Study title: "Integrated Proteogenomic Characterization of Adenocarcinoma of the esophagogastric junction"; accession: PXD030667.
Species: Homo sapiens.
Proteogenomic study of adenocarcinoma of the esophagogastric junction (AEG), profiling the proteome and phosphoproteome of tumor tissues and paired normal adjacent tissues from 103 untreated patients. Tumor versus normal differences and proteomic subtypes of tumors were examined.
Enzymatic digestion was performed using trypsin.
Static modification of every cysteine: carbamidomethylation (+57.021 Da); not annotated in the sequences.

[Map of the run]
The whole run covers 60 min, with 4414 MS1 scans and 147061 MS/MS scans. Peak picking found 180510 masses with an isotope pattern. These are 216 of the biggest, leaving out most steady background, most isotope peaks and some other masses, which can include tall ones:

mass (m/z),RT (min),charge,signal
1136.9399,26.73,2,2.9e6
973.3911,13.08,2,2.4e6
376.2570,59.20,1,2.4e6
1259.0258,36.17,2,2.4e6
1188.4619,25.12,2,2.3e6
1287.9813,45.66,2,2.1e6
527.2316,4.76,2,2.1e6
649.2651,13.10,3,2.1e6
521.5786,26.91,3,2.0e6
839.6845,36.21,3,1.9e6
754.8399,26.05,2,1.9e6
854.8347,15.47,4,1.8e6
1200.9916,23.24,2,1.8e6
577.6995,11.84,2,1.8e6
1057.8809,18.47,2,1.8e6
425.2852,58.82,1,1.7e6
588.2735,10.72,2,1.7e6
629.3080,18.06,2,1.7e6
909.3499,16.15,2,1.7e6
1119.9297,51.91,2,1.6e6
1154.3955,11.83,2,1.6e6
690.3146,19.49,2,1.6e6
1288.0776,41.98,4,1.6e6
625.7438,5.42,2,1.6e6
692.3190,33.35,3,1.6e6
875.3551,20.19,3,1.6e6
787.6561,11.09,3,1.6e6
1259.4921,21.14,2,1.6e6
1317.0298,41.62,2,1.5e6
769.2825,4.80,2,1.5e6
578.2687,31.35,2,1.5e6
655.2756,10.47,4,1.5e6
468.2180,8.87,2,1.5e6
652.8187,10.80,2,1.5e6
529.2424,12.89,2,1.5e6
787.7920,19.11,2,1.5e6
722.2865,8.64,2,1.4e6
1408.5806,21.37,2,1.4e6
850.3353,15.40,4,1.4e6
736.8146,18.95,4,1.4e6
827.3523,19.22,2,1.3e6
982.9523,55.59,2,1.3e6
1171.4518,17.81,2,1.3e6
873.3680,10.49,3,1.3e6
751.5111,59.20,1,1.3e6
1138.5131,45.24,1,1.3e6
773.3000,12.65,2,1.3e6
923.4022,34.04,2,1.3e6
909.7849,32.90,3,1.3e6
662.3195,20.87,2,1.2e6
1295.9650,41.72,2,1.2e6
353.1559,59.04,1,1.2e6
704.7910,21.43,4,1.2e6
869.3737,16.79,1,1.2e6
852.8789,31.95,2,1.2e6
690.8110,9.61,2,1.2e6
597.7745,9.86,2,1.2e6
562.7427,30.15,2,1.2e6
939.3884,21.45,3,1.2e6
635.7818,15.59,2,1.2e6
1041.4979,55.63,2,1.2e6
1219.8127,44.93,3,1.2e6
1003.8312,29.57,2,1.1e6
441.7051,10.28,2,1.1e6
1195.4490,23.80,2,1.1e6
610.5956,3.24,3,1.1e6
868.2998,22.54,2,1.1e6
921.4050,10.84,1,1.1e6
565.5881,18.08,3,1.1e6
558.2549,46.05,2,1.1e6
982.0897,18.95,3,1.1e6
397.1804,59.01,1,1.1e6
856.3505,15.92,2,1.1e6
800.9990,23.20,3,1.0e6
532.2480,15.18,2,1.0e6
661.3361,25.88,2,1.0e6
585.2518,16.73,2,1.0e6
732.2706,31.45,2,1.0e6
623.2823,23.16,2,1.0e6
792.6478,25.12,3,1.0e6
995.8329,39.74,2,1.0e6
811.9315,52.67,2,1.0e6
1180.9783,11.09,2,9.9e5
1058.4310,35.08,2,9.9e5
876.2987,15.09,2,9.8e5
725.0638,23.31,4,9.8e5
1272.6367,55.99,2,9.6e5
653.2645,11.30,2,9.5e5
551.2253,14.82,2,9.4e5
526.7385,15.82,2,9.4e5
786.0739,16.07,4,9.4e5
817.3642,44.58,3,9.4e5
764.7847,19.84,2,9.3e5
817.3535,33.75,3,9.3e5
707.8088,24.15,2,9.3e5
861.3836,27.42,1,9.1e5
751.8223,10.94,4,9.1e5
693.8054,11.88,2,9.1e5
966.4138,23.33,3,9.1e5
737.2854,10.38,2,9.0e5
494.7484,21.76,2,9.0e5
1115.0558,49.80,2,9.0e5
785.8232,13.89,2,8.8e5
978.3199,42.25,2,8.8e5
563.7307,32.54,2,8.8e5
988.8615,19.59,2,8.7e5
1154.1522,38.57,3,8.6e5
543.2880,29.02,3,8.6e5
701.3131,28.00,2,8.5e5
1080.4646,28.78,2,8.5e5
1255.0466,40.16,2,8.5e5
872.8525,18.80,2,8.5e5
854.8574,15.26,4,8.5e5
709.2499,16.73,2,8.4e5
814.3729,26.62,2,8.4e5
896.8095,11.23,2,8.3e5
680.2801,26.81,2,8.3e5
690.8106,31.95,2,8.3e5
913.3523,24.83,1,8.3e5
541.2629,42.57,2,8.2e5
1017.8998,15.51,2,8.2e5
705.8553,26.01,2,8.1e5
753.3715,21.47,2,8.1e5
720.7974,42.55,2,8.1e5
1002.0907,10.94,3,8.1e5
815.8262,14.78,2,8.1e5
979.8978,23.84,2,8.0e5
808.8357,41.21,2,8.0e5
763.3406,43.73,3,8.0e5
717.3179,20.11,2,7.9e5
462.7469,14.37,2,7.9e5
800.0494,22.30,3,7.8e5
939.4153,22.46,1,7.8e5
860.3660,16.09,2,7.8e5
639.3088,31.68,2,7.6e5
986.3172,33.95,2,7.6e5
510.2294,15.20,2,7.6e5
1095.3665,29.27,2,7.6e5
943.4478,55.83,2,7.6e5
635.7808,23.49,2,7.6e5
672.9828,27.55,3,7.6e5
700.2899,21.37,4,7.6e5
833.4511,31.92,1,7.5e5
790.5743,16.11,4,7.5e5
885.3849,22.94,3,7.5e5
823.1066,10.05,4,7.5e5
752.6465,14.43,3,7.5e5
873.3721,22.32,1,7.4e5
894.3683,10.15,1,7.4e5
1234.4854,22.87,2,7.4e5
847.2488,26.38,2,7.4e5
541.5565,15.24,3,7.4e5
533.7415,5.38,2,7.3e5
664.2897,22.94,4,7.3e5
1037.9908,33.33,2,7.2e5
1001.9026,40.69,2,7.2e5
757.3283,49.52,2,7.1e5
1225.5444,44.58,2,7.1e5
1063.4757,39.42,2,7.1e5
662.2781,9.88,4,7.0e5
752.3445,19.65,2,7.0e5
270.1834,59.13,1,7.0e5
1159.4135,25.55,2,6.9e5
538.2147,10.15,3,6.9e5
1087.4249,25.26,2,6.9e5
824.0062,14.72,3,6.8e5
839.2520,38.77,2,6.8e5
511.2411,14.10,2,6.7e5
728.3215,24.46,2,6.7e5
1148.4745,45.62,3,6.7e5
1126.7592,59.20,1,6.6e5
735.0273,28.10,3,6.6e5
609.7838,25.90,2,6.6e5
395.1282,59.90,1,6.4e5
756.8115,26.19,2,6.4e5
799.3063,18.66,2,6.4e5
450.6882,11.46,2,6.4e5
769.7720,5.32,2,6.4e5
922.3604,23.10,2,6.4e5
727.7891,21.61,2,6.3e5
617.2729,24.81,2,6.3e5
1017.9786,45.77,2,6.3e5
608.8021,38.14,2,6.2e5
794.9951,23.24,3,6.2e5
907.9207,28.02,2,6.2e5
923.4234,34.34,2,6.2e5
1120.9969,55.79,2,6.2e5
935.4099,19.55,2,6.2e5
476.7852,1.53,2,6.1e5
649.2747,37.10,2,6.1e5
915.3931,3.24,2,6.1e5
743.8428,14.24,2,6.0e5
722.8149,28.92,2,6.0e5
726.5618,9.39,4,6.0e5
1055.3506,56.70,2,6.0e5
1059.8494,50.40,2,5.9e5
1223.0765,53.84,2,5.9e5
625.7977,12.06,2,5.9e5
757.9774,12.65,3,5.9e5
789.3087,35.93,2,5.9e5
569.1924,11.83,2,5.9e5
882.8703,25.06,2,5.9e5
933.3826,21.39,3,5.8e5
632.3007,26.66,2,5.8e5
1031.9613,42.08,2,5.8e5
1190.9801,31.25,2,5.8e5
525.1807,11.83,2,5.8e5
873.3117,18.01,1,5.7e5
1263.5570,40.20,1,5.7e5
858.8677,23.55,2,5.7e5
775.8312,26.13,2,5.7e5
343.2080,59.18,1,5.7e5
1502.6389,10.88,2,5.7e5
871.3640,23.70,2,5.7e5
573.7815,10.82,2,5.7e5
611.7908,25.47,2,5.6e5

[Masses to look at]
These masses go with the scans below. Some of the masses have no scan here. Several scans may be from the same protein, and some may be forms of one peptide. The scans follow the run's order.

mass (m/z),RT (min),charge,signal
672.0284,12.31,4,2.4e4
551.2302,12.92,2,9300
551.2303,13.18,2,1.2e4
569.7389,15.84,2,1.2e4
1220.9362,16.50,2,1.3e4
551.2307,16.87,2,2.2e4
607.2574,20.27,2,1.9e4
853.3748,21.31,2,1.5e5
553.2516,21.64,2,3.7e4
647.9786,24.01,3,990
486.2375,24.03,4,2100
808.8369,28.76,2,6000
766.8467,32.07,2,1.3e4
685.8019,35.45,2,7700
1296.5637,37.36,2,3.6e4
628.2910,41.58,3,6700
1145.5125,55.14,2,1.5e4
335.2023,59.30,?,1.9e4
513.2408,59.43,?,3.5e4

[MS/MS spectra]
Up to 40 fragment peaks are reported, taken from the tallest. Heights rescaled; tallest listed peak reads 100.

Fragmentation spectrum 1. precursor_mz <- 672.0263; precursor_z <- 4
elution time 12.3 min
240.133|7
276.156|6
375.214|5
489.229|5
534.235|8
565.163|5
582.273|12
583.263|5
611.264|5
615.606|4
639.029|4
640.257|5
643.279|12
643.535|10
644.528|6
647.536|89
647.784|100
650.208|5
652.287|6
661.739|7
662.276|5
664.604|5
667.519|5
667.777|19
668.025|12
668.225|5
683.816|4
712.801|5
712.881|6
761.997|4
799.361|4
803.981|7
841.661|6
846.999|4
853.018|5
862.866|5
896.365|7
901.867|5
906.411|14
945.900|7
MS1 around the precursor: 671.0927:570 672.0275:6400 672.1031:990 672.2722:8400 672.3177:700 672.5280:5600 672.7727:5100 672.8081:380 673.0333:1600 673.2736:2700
Rank 1: unidentified

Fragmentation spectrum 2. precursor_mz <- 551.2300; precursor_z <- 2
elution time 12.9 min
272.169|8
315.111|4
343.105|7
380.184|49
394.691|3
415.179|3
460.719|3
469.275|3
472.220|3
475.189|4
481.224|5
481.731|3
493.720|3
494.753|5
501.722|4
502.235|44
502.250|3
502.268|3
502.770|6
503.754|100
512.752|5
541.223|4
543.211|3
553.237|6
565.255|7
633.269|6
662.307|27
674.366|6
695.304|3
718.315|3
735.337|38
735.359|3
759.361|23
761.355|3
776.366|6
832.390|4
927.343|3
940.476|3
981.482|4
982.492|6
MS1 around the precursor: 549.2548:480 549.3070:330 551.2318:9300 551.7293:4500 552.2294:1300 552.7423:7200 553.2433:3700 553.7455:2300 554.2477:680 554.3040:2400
Rank 1: Y(ph)VPPSSTDR
ID confidence: 98%
Fragment ions: [(315.111, "a2"), (343.105, "b2"), (380.184, "y7^2+"), (565.255, "y5"), (662.307, "y6"), (759.361, "y7"), (927.343, "b8")]

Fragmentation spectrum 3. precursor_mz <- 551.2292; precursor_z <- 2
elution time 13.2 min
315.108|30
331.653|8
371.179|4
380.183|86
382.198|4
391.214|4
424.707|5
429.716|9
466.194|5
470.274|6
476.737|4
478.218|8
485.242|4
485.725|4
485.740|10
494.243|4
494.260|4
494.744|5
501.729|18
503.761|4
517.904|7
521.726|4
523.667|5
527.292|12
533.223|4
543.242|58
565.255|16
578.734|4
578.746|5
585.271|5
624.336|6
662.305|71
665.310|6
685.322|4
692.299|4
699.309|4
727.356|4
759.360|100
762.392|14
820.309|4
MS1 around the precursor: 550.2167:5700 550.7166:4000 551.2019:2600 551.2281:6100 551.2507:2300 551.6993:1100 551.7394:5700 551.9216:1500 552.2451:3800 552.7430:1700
Same precursor as scan 2 and at about the same time. Shared peaks include that scan's y5, y6, y7 and y7^2+.
Rank 1: Y(ph)VPPSSTDR
ID confidence: 99%
Fragment ions: [(315.108, "a2"), (331.653, "y6^2+"), (371.179, "y7-H2O^2+"), (380.183, "y7^2+"), (429.716, "y8^2+"), (478.218, "y4"), (565.255, "y5"), (662.305, "y6"), (759.360, "y7")]

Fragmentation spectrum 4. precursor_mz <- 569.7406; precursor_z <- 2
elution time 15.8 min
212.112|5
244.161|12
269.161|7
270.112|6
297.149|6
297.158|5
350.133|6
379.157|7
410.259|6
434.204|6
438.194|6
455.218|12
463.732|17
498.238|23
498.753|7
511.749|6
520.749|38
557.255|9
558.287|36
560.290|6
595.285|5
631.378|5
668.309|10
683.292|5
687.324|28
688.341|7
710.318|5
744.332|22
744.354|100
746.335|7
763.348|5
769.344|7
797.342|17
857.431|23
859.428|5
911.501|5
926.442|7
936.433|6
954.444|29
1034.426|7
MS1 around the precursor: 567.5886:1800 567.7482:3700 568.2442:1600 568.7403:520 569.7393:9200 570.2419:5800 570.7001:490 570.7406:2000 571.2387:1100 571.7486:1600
Rank 1: NS(ph)LGEGQEPK
ID confidence: 99%
Fragment ions: [(244.161, "y2"), (297.158, "b3-H3PO4"), (463.732, "y9-H3PO4^2+"), (520.749, "p-H3PO4^2+"), (558.287, "y5"), (668.309, "b7-H3PO4"), (687.324, "y6"), (744.354, "y7"), (797.342, "b8-H3PO4"), (857.431, "y8"), (926.442, "y9-H3PO4")]

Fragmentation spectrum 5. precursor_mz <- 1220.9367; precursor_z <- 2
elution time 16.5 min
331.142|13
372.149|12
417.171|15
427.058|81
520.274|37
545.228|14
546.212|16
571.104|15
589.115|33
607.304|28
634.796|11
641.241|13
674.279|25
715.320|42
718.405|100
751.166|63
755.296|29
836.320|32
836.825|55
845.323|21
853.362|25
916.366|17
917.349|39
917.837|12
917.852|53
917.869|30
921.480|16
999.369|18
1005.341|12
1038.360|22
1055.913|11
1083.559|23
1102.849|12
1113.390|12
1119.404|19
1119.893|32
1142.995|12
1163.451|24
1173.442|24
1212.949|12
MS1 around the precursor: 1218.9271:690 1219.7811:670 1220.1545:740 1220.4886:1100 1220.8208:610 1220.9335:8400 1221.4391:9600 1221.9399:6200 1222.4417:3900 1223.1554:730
Rank 1: SQNSQESTADES(ph)EDDMSSQASK
ID confidence: 85%
Fragment ions: [(417.171, "b4"), (520.274, "y5"), (545.228, "b5"), (607.304, "y6"), (674.279, "b6"), (845.323, "b8-NH3"), (853.362, "y8"), (916.366, "b9-NH3"), (1113.390, "y20^2+")]

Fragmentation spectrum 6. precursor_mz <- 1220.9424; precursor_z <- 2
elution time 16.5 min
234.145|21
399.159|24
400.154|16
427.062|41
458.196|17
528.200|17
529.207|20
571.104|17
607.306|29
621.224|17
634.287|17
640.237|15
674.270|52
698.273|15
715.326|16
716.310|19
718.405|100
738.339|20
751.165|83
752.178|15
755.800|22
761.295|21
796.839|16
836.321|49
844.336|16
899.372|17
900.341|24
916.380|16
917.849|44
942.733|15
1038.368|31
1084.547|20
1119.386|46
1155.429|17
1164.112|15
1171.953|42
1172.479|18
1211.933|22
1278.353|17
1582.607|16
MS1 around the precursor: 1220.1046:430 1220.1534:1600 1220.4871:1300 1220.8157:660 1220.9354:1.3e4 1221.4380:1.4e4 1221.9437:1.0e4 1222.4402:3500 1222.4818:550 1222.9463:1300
Rank 1: SQNSQESTADES(ph)EDDMSSQASK
ID confidence: 55%
Fragment ions: [(234.145, "y2"), (399.159, "b4-H2O"), (458.196, "int. QNSQ"), (528.200, "b5-NH3"), (607.306, "y6"), (674.270, "b6"), (738.339, "y7"), (761.295, "b7"), (844.336, "b8-H2O"), (916.380, "b9-NH3"), (1171.953, "p-H3PO4^2+"), (1211.933, "p-H2O^2+"), (1582.607, "y15-H3PO4")]

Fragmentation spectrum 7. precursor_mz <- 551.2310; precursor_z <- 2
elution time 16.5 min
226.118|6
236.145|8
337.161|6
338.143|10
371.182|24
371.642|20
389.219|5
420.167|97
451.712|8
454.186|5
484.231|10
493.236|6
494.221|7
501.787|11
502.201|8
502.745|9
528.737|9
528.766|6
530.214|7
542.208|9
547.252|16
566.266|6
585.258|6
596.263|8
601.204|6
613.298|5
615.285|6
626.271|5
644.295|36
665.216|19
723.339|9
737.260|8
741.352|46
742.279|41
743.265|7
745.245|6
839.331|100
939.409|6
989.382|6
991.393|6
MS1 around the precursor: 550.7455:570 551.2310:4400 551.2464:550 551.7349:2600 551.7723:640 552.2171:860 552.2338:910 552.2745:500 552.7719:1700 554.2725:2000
Rank 1: YVPPSS(ph)TDR
ID confidence: 45%
Next best: YVPPSST(ph)DR, probability 30%; YVPPS(ph)STDR, probability 25%
These differ only in where the modification sits.
Fragment ions (best match): [(371.182, "y7-H3PO4^2+"), (371.642, "y6^2+"), (420.167, "y7^2+"), (547.252, "y5-H3PO4"), (613.298, "b6-H3PO4"), (644.295, "y6-H3PO4"), (665.216, "int. PPSS(ph)TD"), (741.352, "y7-H3PO4"), (742.279, "y6"), (839.331, "y7")]

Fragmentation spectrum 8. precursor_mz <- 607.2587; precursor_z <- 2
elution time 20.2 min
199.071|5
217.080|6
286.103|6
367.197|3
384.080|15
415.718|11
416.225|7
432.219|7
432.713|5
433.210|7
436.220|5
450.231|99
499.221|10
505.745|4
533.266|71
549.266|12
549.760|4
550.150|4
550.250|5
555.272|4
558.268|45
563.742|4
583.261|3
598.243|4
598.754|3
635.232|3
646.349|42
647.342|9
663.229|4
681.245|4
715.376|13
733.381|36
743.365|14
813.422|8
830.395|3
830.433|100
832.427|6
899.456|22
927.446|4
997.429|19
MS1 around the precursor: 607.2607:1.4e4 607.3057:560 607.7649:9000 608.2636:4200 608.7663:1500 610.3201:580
Rank 1: SES(ph)PSLTQER
ID confidence: 99%
Fragment ions: [(199.071, "b2-H2O"), (217.080, "b2"), (286.103, "b3-H3PO4"), (367.197, "y6^2+"), (384.080, "b3"), (415.718, "y7^2+"), (432.219, "y3"), (450.231, "y8-H3PO4^2+"), (499.221, "y8^2+"), (533.266, "y4"), (550.150, "b5-H2O"), (558.268, "p-H3PO4^2+"), (563.742, "y9^2+"), (583.261, "b6-H3PO4"), (598.243, "p-H2O^2+"), (646.349, "y5"), (663.229, "b6-H2O"), (681.245, "b6"), (715.376, "y6-H2O"), (733.381, "y6"), (830.433, "y7"), (899.456, "y8-H3PO4"), (997.429, "y8")]

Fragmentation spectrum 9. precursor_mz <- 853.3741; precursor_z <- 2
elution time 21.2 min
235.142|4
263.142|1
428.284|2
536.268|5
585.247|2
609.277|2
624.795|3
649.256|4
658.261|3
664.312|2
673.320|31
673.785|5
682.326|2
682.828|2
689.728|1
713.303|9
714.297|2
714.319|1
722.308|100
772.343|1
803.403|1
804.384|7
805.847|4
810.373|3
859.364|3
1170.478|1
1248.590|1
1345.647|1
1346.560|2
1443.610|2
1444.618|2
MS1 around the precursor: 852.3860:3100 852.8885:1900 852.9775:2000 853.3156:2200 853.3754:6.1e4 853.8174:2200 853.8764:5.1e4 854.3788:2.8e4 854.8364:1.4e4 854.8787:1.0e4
Rank 1: YVPPSSTDRS(ph)PYEK
ID confidence: 85%
Fragment ions: [(235.142, "a2"), (263.142, "b2"), (536.268, "y4"), (585.247, "int. PPSSTD"), (624.795, "y11-H3PO4^2+"), (673.320, "y12-H3PO4^2+"), (673.785, "y11^2+"), (713.303, "y12-H2O^2+"), (722.308, "y12^2+"), (804.384, "p-H3PO4^2+"), (859.364, "y6"), (1170.478, "b10"), (1248.590, "y11-H3PO4"), (1345.647, "y12-H3PO4"), (1346.560, "y11"), (1443.610, "y12"), (1444.618, "y12 iso1")]

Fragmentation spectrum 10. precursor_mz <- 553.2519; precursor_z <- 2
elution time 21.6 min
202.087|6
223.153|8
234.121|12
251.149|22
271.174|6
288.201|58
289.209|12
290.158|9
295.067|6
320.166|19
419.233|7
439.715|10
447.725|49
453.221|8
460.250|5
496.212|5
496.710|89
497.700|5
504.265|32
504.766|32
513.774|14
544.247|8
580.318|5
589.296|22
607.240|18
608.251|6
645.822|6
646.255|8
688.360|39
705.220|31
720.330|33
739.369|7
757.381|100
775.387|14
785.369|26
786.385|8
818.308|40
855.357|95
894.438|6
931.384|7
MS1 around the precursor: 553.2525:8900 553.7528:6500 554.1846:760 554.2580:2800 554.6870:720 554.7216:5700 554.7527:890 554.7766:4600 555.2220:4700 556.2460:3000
Rank 1: IHS(ph)VEGDLR
ID confidence: 99%
Fragment ions: [(223.153, "a2"), (251.149, "b2"), (271.174, "y2-NH3"), (288.201, "y2"), (320.166, "b3-H3PO4"), (419.233, "b4-H3PO4"), (447.725, "y8-H3PO4^2+"), (460.250, "y4"), (496.710, "y8^2+"), (504.265, "p-H3PO4^2+"), (504.766, "p-H3PO4^2+ iso1"), (544.247, "p-H2O^2+"), (589.296, "y5"), (646.255, "b5"), (688.360, "y6"), (720.330, "b7-H3PO4"), (757.381, "y7-H3PO4"), (818.308, "b7"), (855.357, "y7"), (894.438, "y8-H3PO4"), (931.384, "b8")]

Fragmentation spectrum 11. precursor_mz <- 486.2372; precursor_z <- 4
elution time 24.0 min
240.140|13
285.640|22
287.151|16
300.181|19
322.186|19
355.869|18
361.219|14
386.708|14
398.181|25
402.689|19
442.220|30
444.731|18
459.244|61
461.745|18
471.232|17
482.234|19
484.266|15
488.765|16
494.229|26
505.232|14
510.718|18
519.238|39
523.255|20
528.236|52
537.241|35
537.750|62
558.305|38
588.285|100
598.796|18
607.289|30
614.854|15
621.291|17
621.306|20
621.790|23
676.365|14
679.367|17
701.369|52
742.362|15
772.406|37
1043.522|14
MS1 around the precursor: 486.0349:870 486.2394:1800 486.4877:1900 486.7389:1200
Rank 1: RPRS(ph)PQPSSPALEHFR
ID confidence: 80%
Next best: RPRSPQPSS(ph)PALEHFR, probability 5%
These differ only in where the modification sits.
Fragment ions (best match): [(285.640, "y4-H2O^2+"), (322.186, "y2"), (386.708, "y6^2+"), (442.220, "y3-NH3"), (459.244, "y3"), (461.745, "p-H3PO4^4+"), (528.236, "b9-H2O^2+"), (537.241, "b9^2+"), (588.285, "y4"), (621.291, "b11^2+"), (621.790, "b11^2+ iso1"), (701.369, "y5"), (772.406, "y6"), (1043.522, "y9")]

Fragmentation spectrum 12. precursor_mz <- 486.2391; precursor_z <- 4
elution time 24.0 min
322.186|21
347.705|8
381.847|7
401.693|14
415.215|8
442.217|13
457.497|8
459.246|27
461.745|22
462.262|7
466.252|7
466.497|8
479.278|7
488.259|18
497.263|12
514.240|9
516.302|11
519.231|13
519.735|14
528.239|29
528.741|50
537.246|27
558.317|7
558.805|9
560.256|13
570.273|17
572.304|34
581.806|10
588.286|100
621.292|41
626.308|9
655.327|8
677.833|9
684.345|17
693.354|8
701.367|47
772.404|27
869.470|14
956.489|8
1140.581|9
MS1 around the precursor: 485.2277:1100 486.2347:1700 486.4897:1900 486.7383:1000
Rank 1: RPRS(ph)PQPSSPALEHFR
ID confidence: 98%
Fragment ions: [(322.186, "y2"), (401.693, "b6^2+"), (442.217, "y3-NH3"), (459.246, "y3"), (461.745, "p-H3PO4^4+"), (479.278, "b4-H3PO4"), (488.259, "b9-H3PO4^2+"), (528.239, "b9-H2O^2+"), (528.741, "b9-NH3^2+"), (537.246, "b9^2+"), (570.273, "y4-H2O"), (572.304, "b11-H3PO4^2+"), (588.286, "y4"), (621.292, "b11^2+"), (626.308, "y11-NH3^2+"), (677.833, "b12^2+"), (684.345, "y5-NH3"), (701.367, "y5"), (772.404, "y6"), (869.470, "y7"), (956.489, "y8"), (1140.581, "y10")]

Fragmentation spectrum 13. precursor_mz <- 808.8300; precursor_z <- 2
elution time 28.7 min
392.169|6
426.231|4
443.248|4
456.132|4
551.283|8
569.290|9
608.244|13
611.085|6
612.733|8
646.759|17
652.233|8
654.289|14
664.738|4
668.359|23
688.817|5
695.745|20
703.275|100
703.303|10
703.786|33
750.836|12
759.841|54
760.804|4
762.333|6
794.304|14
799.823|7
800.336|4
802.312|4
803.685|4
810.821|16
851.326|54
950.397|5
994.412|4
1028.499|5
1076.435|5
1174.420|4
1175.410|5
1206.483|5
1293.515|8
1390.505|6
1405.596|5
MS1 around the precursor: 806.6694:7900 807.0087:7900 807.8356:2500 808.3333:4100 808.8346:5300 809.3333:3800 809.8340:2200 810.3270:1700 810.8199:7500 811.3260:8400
Rank 1: LLSEGS(ph)VGGESEGCR
ID confidence: 98%
Fragment ions: [(392.169, "y3"), (443.248, "b4"), (569.290, "b6-H3PO4"), (608.244, "y5"), (646.759, "y13-H3PO4^2+"), (652.233, "y12^2+"), (668.359, "b7-H3PO4"), (695.745, "y13^2+"), (703.303, "y14-H3PO4^2+"), (759.841, "p-H3PO4^2+"), (794.304, "y7"), (799.823, "p-H2O^2+"), (851.326, "y8"), (950.397, "y9"), (1076.435, "y11-H3PO4"), (1174.420, "y11"), (1390.505, "y13"), (1405.596, "y14-H3PO4")]

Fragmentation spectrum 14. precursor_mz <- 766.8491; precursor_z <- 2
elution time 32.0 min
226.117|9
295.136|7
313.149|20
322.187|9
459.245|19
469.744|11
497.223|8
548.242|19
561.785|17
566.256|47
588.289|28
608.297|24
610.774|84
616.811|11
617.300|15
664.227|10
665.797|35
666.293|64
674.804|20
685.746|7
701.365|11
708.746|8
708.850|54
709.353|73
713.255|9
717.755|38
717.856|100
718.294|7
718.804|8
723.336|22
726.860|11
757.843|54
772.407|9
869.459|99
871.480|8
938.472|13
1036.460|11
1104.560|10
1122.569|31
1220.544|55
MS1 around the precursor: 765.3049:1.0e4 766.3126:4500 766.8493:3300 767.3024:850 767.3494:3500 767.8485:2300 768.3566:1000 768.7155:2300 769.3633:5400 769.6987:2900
Compared with scan 12, the neutral mass is about 409.24 Da lighter. Shared peaks include that scan's y2, y3, y4, y5, y6 and y7.
Rank 1: SPQPSS(ph)PALEHFR
ID confidence: 99%
Fragment ions: [(226.117, "int. PQ"), (295.136, "b3-H2O"), (313.149, "b3"), (322.187, "y2"), (459.245, "y3"), (469.744, "y8-H3PO4^2+"), (561.785, "y10-H3PO4^2+"), (566.256, "b6-H3PO4"), (588.289, "y4"), (610.774, "y10^2+"), (664.227, "b6"), (665.797, "y11-H2O^2+"), (666.293, "y11-NH3^2+"), (674.804, "y11^2+"), (701.365, "y5"), (717.856, "p-H3PO4^2+"), (723.336, "y12^2+"), (757.843, "p-H2O^2+"), (772.407, "y6"), (869.459, "y7"), (938.472, "y8-H3PO4"), (1036.460, "y8"), (1122.569, "y10-H3PO4"), (1220.544, "y10")]

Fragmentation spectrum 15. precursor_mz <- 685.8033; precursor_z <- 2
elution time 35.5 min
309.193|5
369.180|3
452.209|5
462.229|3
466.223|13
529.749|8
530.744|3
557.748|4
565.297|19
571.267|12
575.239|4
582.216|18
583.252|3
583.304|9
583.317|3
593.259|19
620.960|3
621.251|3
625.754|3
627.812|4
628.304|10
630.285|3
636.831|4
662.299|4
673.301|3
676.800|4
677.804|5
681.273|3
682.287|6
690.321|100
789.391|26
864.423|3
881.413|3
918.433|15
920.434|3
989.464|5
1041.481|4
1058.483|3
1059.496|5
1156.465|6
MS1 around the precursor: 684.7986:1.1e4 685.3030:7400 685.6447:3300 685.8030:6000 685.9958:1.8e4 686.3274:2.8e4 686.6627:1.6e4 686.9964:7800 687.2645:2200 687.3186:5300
Rank 1: LTS(ph)AEVPMATDR
ID confidence: 98%
Fragment ions: [(462.229, "y4"), (529.749, "y10-H3PO4^2+"), (582.216, "b5"), (583.304, "b6-H3PO4"), (673.301, "y6-NH3"), (676.800, "p-H2O^2+"), (681.273, "b6"), (690.321, "y6"), (789.391, "y7"), (918.433, "y8"), (989.464, "y9"), (1058.483, "y10-H3PO4"), (1156.465, "y10")]

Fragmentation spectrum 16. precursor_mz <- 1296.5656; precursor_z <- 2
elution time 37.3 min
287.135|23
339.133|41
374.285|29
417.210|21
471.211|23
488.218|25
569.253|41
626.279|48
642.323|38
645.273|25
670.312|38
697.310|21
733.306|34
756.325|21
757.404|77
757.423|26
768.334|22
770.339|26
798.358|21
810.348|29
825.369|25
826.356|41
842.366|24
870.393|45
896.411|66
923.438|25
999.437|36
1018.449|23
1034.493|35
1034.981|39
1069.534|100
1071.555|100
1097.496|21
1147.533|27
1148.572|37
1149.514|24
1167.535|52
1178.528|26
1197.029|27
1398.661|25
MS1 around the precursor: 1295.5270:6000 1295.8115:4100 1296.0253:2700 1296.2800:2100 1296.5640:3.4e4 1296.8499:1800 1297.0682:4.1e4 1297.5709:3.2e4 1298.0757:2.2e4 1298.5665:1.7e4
Rank 1: not identified

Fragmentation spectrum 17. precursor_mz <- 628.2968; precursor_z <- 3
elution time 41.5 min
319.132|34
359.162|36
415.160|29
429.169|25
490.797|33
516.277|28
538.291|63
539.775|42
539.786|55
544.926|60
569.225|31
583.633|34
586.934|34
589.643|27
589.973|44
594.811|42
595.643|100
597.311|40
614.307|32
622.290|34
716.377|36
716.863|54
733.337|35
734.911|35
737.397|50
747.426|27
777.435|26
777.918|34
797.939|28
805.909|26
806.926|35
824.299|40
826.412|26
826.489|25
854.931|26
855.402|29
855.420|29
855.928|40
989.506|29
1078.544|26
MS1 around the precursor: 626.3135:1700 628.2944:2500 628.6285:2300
Rank 1: SSGSNQPFPIKPLS(ph)ESK
ID confidence: 40%
Next best: SSGSNQPFPIKPLSES(ph)K, probability 20%
These differ only in where the modification sits.
Fragment ions (best match): [(415.160, "b5-H2O"), (490.797, "y9-H3PO4^2+"), (539.786, "y9^2+"), (595.643, "p-H3PO4^3+"), (622.290, "p-H2O^3+"), (716.377, "int. PIKPLS(ph)"), (716.863, "y12-H2O^2+"), (777.435, "y14-H3PO4^2+"), (826.412, "y14^2+"), (854.931, "y15^2+"), (1078.544, "y9")]

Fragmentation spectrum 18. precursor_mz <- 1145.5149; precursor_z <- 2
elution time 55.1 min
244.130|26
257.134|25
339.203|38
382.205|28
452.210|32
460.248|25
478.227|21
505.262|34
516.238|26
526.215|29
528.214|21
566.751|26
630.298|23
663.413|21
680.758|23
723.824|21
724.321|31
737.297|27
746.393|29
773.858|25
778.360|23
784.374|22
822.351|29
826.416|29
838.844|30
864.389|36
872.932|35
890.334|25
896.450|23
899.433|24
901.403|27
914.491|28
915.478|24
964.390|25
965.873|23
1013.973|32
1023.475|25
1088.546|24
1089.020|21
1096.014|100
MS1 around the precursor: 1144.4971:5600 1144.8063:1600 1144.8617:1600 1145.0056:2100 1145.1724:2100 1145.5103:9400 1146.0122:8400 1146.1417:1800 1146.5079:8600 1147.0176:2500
Rank 1: VSAGN(deam)GGS(ph)SLSYTNPAVAATSANL
ID confidence: 25%
Next best: VSAGNGGS(ph)SLSYTN(deam)PAVAATSANL, probability 15%; VSAGNGGSSLS(ph)YTNPAVAATSANL as its M+1 isotope, probability 5%; VSAGNGGSS(ph)LSYTNPAVAATSANL as its M+1 isotope, probability 5%
Fragment ions (best match): [(505.262, "y5"), (630.298, "y7-NH3"), (746.393, "y8"), (914.491, "y10")]

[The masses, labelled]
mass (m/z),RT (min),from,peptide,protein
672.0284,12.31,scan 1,unassigned,-
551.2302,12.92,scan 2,Y(ph)VPPSSTDR,MUC1
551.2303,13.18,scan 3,Y(ph)VPPSSTDR,MUC1
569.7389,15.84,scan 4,NS(ph)LGEGQEPK,RIPOR2
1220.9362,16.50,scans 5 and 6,SQNSQESTADES(ph)EDDMSSQASK,FANCD2
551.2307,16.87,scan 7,YVPPSS(ph)TDR (site uncertain),MUC1
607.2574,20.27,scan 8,SES(ph)PSLTQER,FANCD2
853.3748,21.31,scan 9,YVPPSSTDRS(ph)PYEK,MUC1
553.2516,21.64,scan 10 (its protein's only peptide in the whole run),IHS(ph)VEGDLR,TIGIT (rests on one peptide)
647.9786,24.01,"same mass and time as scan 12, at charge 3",RPRS(ph)PQPSSPALEHFR,TRPM4
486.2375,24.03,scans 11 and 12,RPRS(ph)PQPSSPALEHFR,TRPM4
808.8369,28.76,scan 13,LLSEGS(ph)VGGESEGCR,RIPOR2
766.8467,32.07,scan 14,SPQPSS(ph)PALEHFR,TRPM4
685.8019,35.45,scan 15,LTS(ph)AEVPMATDR,RIPOR2
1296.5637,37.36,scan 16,unassigned,-
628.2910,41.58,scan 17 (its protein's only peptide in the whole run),SSGSNQPFPIKPLS(ph)ESK (only a guess),"ZDHHC20, if the peptide is right (rests on one peptide)"
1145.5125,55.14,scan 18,VSAGN(deam)GGS(ph)SLSYTNPAVAATSANL (only a guess),"MUC1, if the peptide is right"
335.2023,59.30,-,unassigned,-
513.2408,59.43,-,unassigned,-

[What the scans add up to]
- Scans 2, 3, 7 and 9: 2 peptides of Mucin-1 (MUC1, P15941). These scans cover residues 1218-1231 of its 1255 residues. Scan 18 may belong here too.
- Scans 4, 13 and 15: 3 peptides of Rho family-interacting cell polarization regulator 2 (RIPOR2, Q9Y4F9). These scans cover residues 488-497 and 571-597 of its 1068 residues.
- Scans 5 and 8: 2 peptides of Fanconi anemia group D2 protein (FANCD2, Q9BXW9). These scans cover residues 590-599 and 1401-1422 of its 1451 residues. Scan 6 may belong here too.
- Scans 11, 12 and 14: 2 peptides of Transient receptor potential cation channel subfamily M member 4 (TRPM4, Q8TD43). These scans cover residues 1095-1110 of its 1214 residues.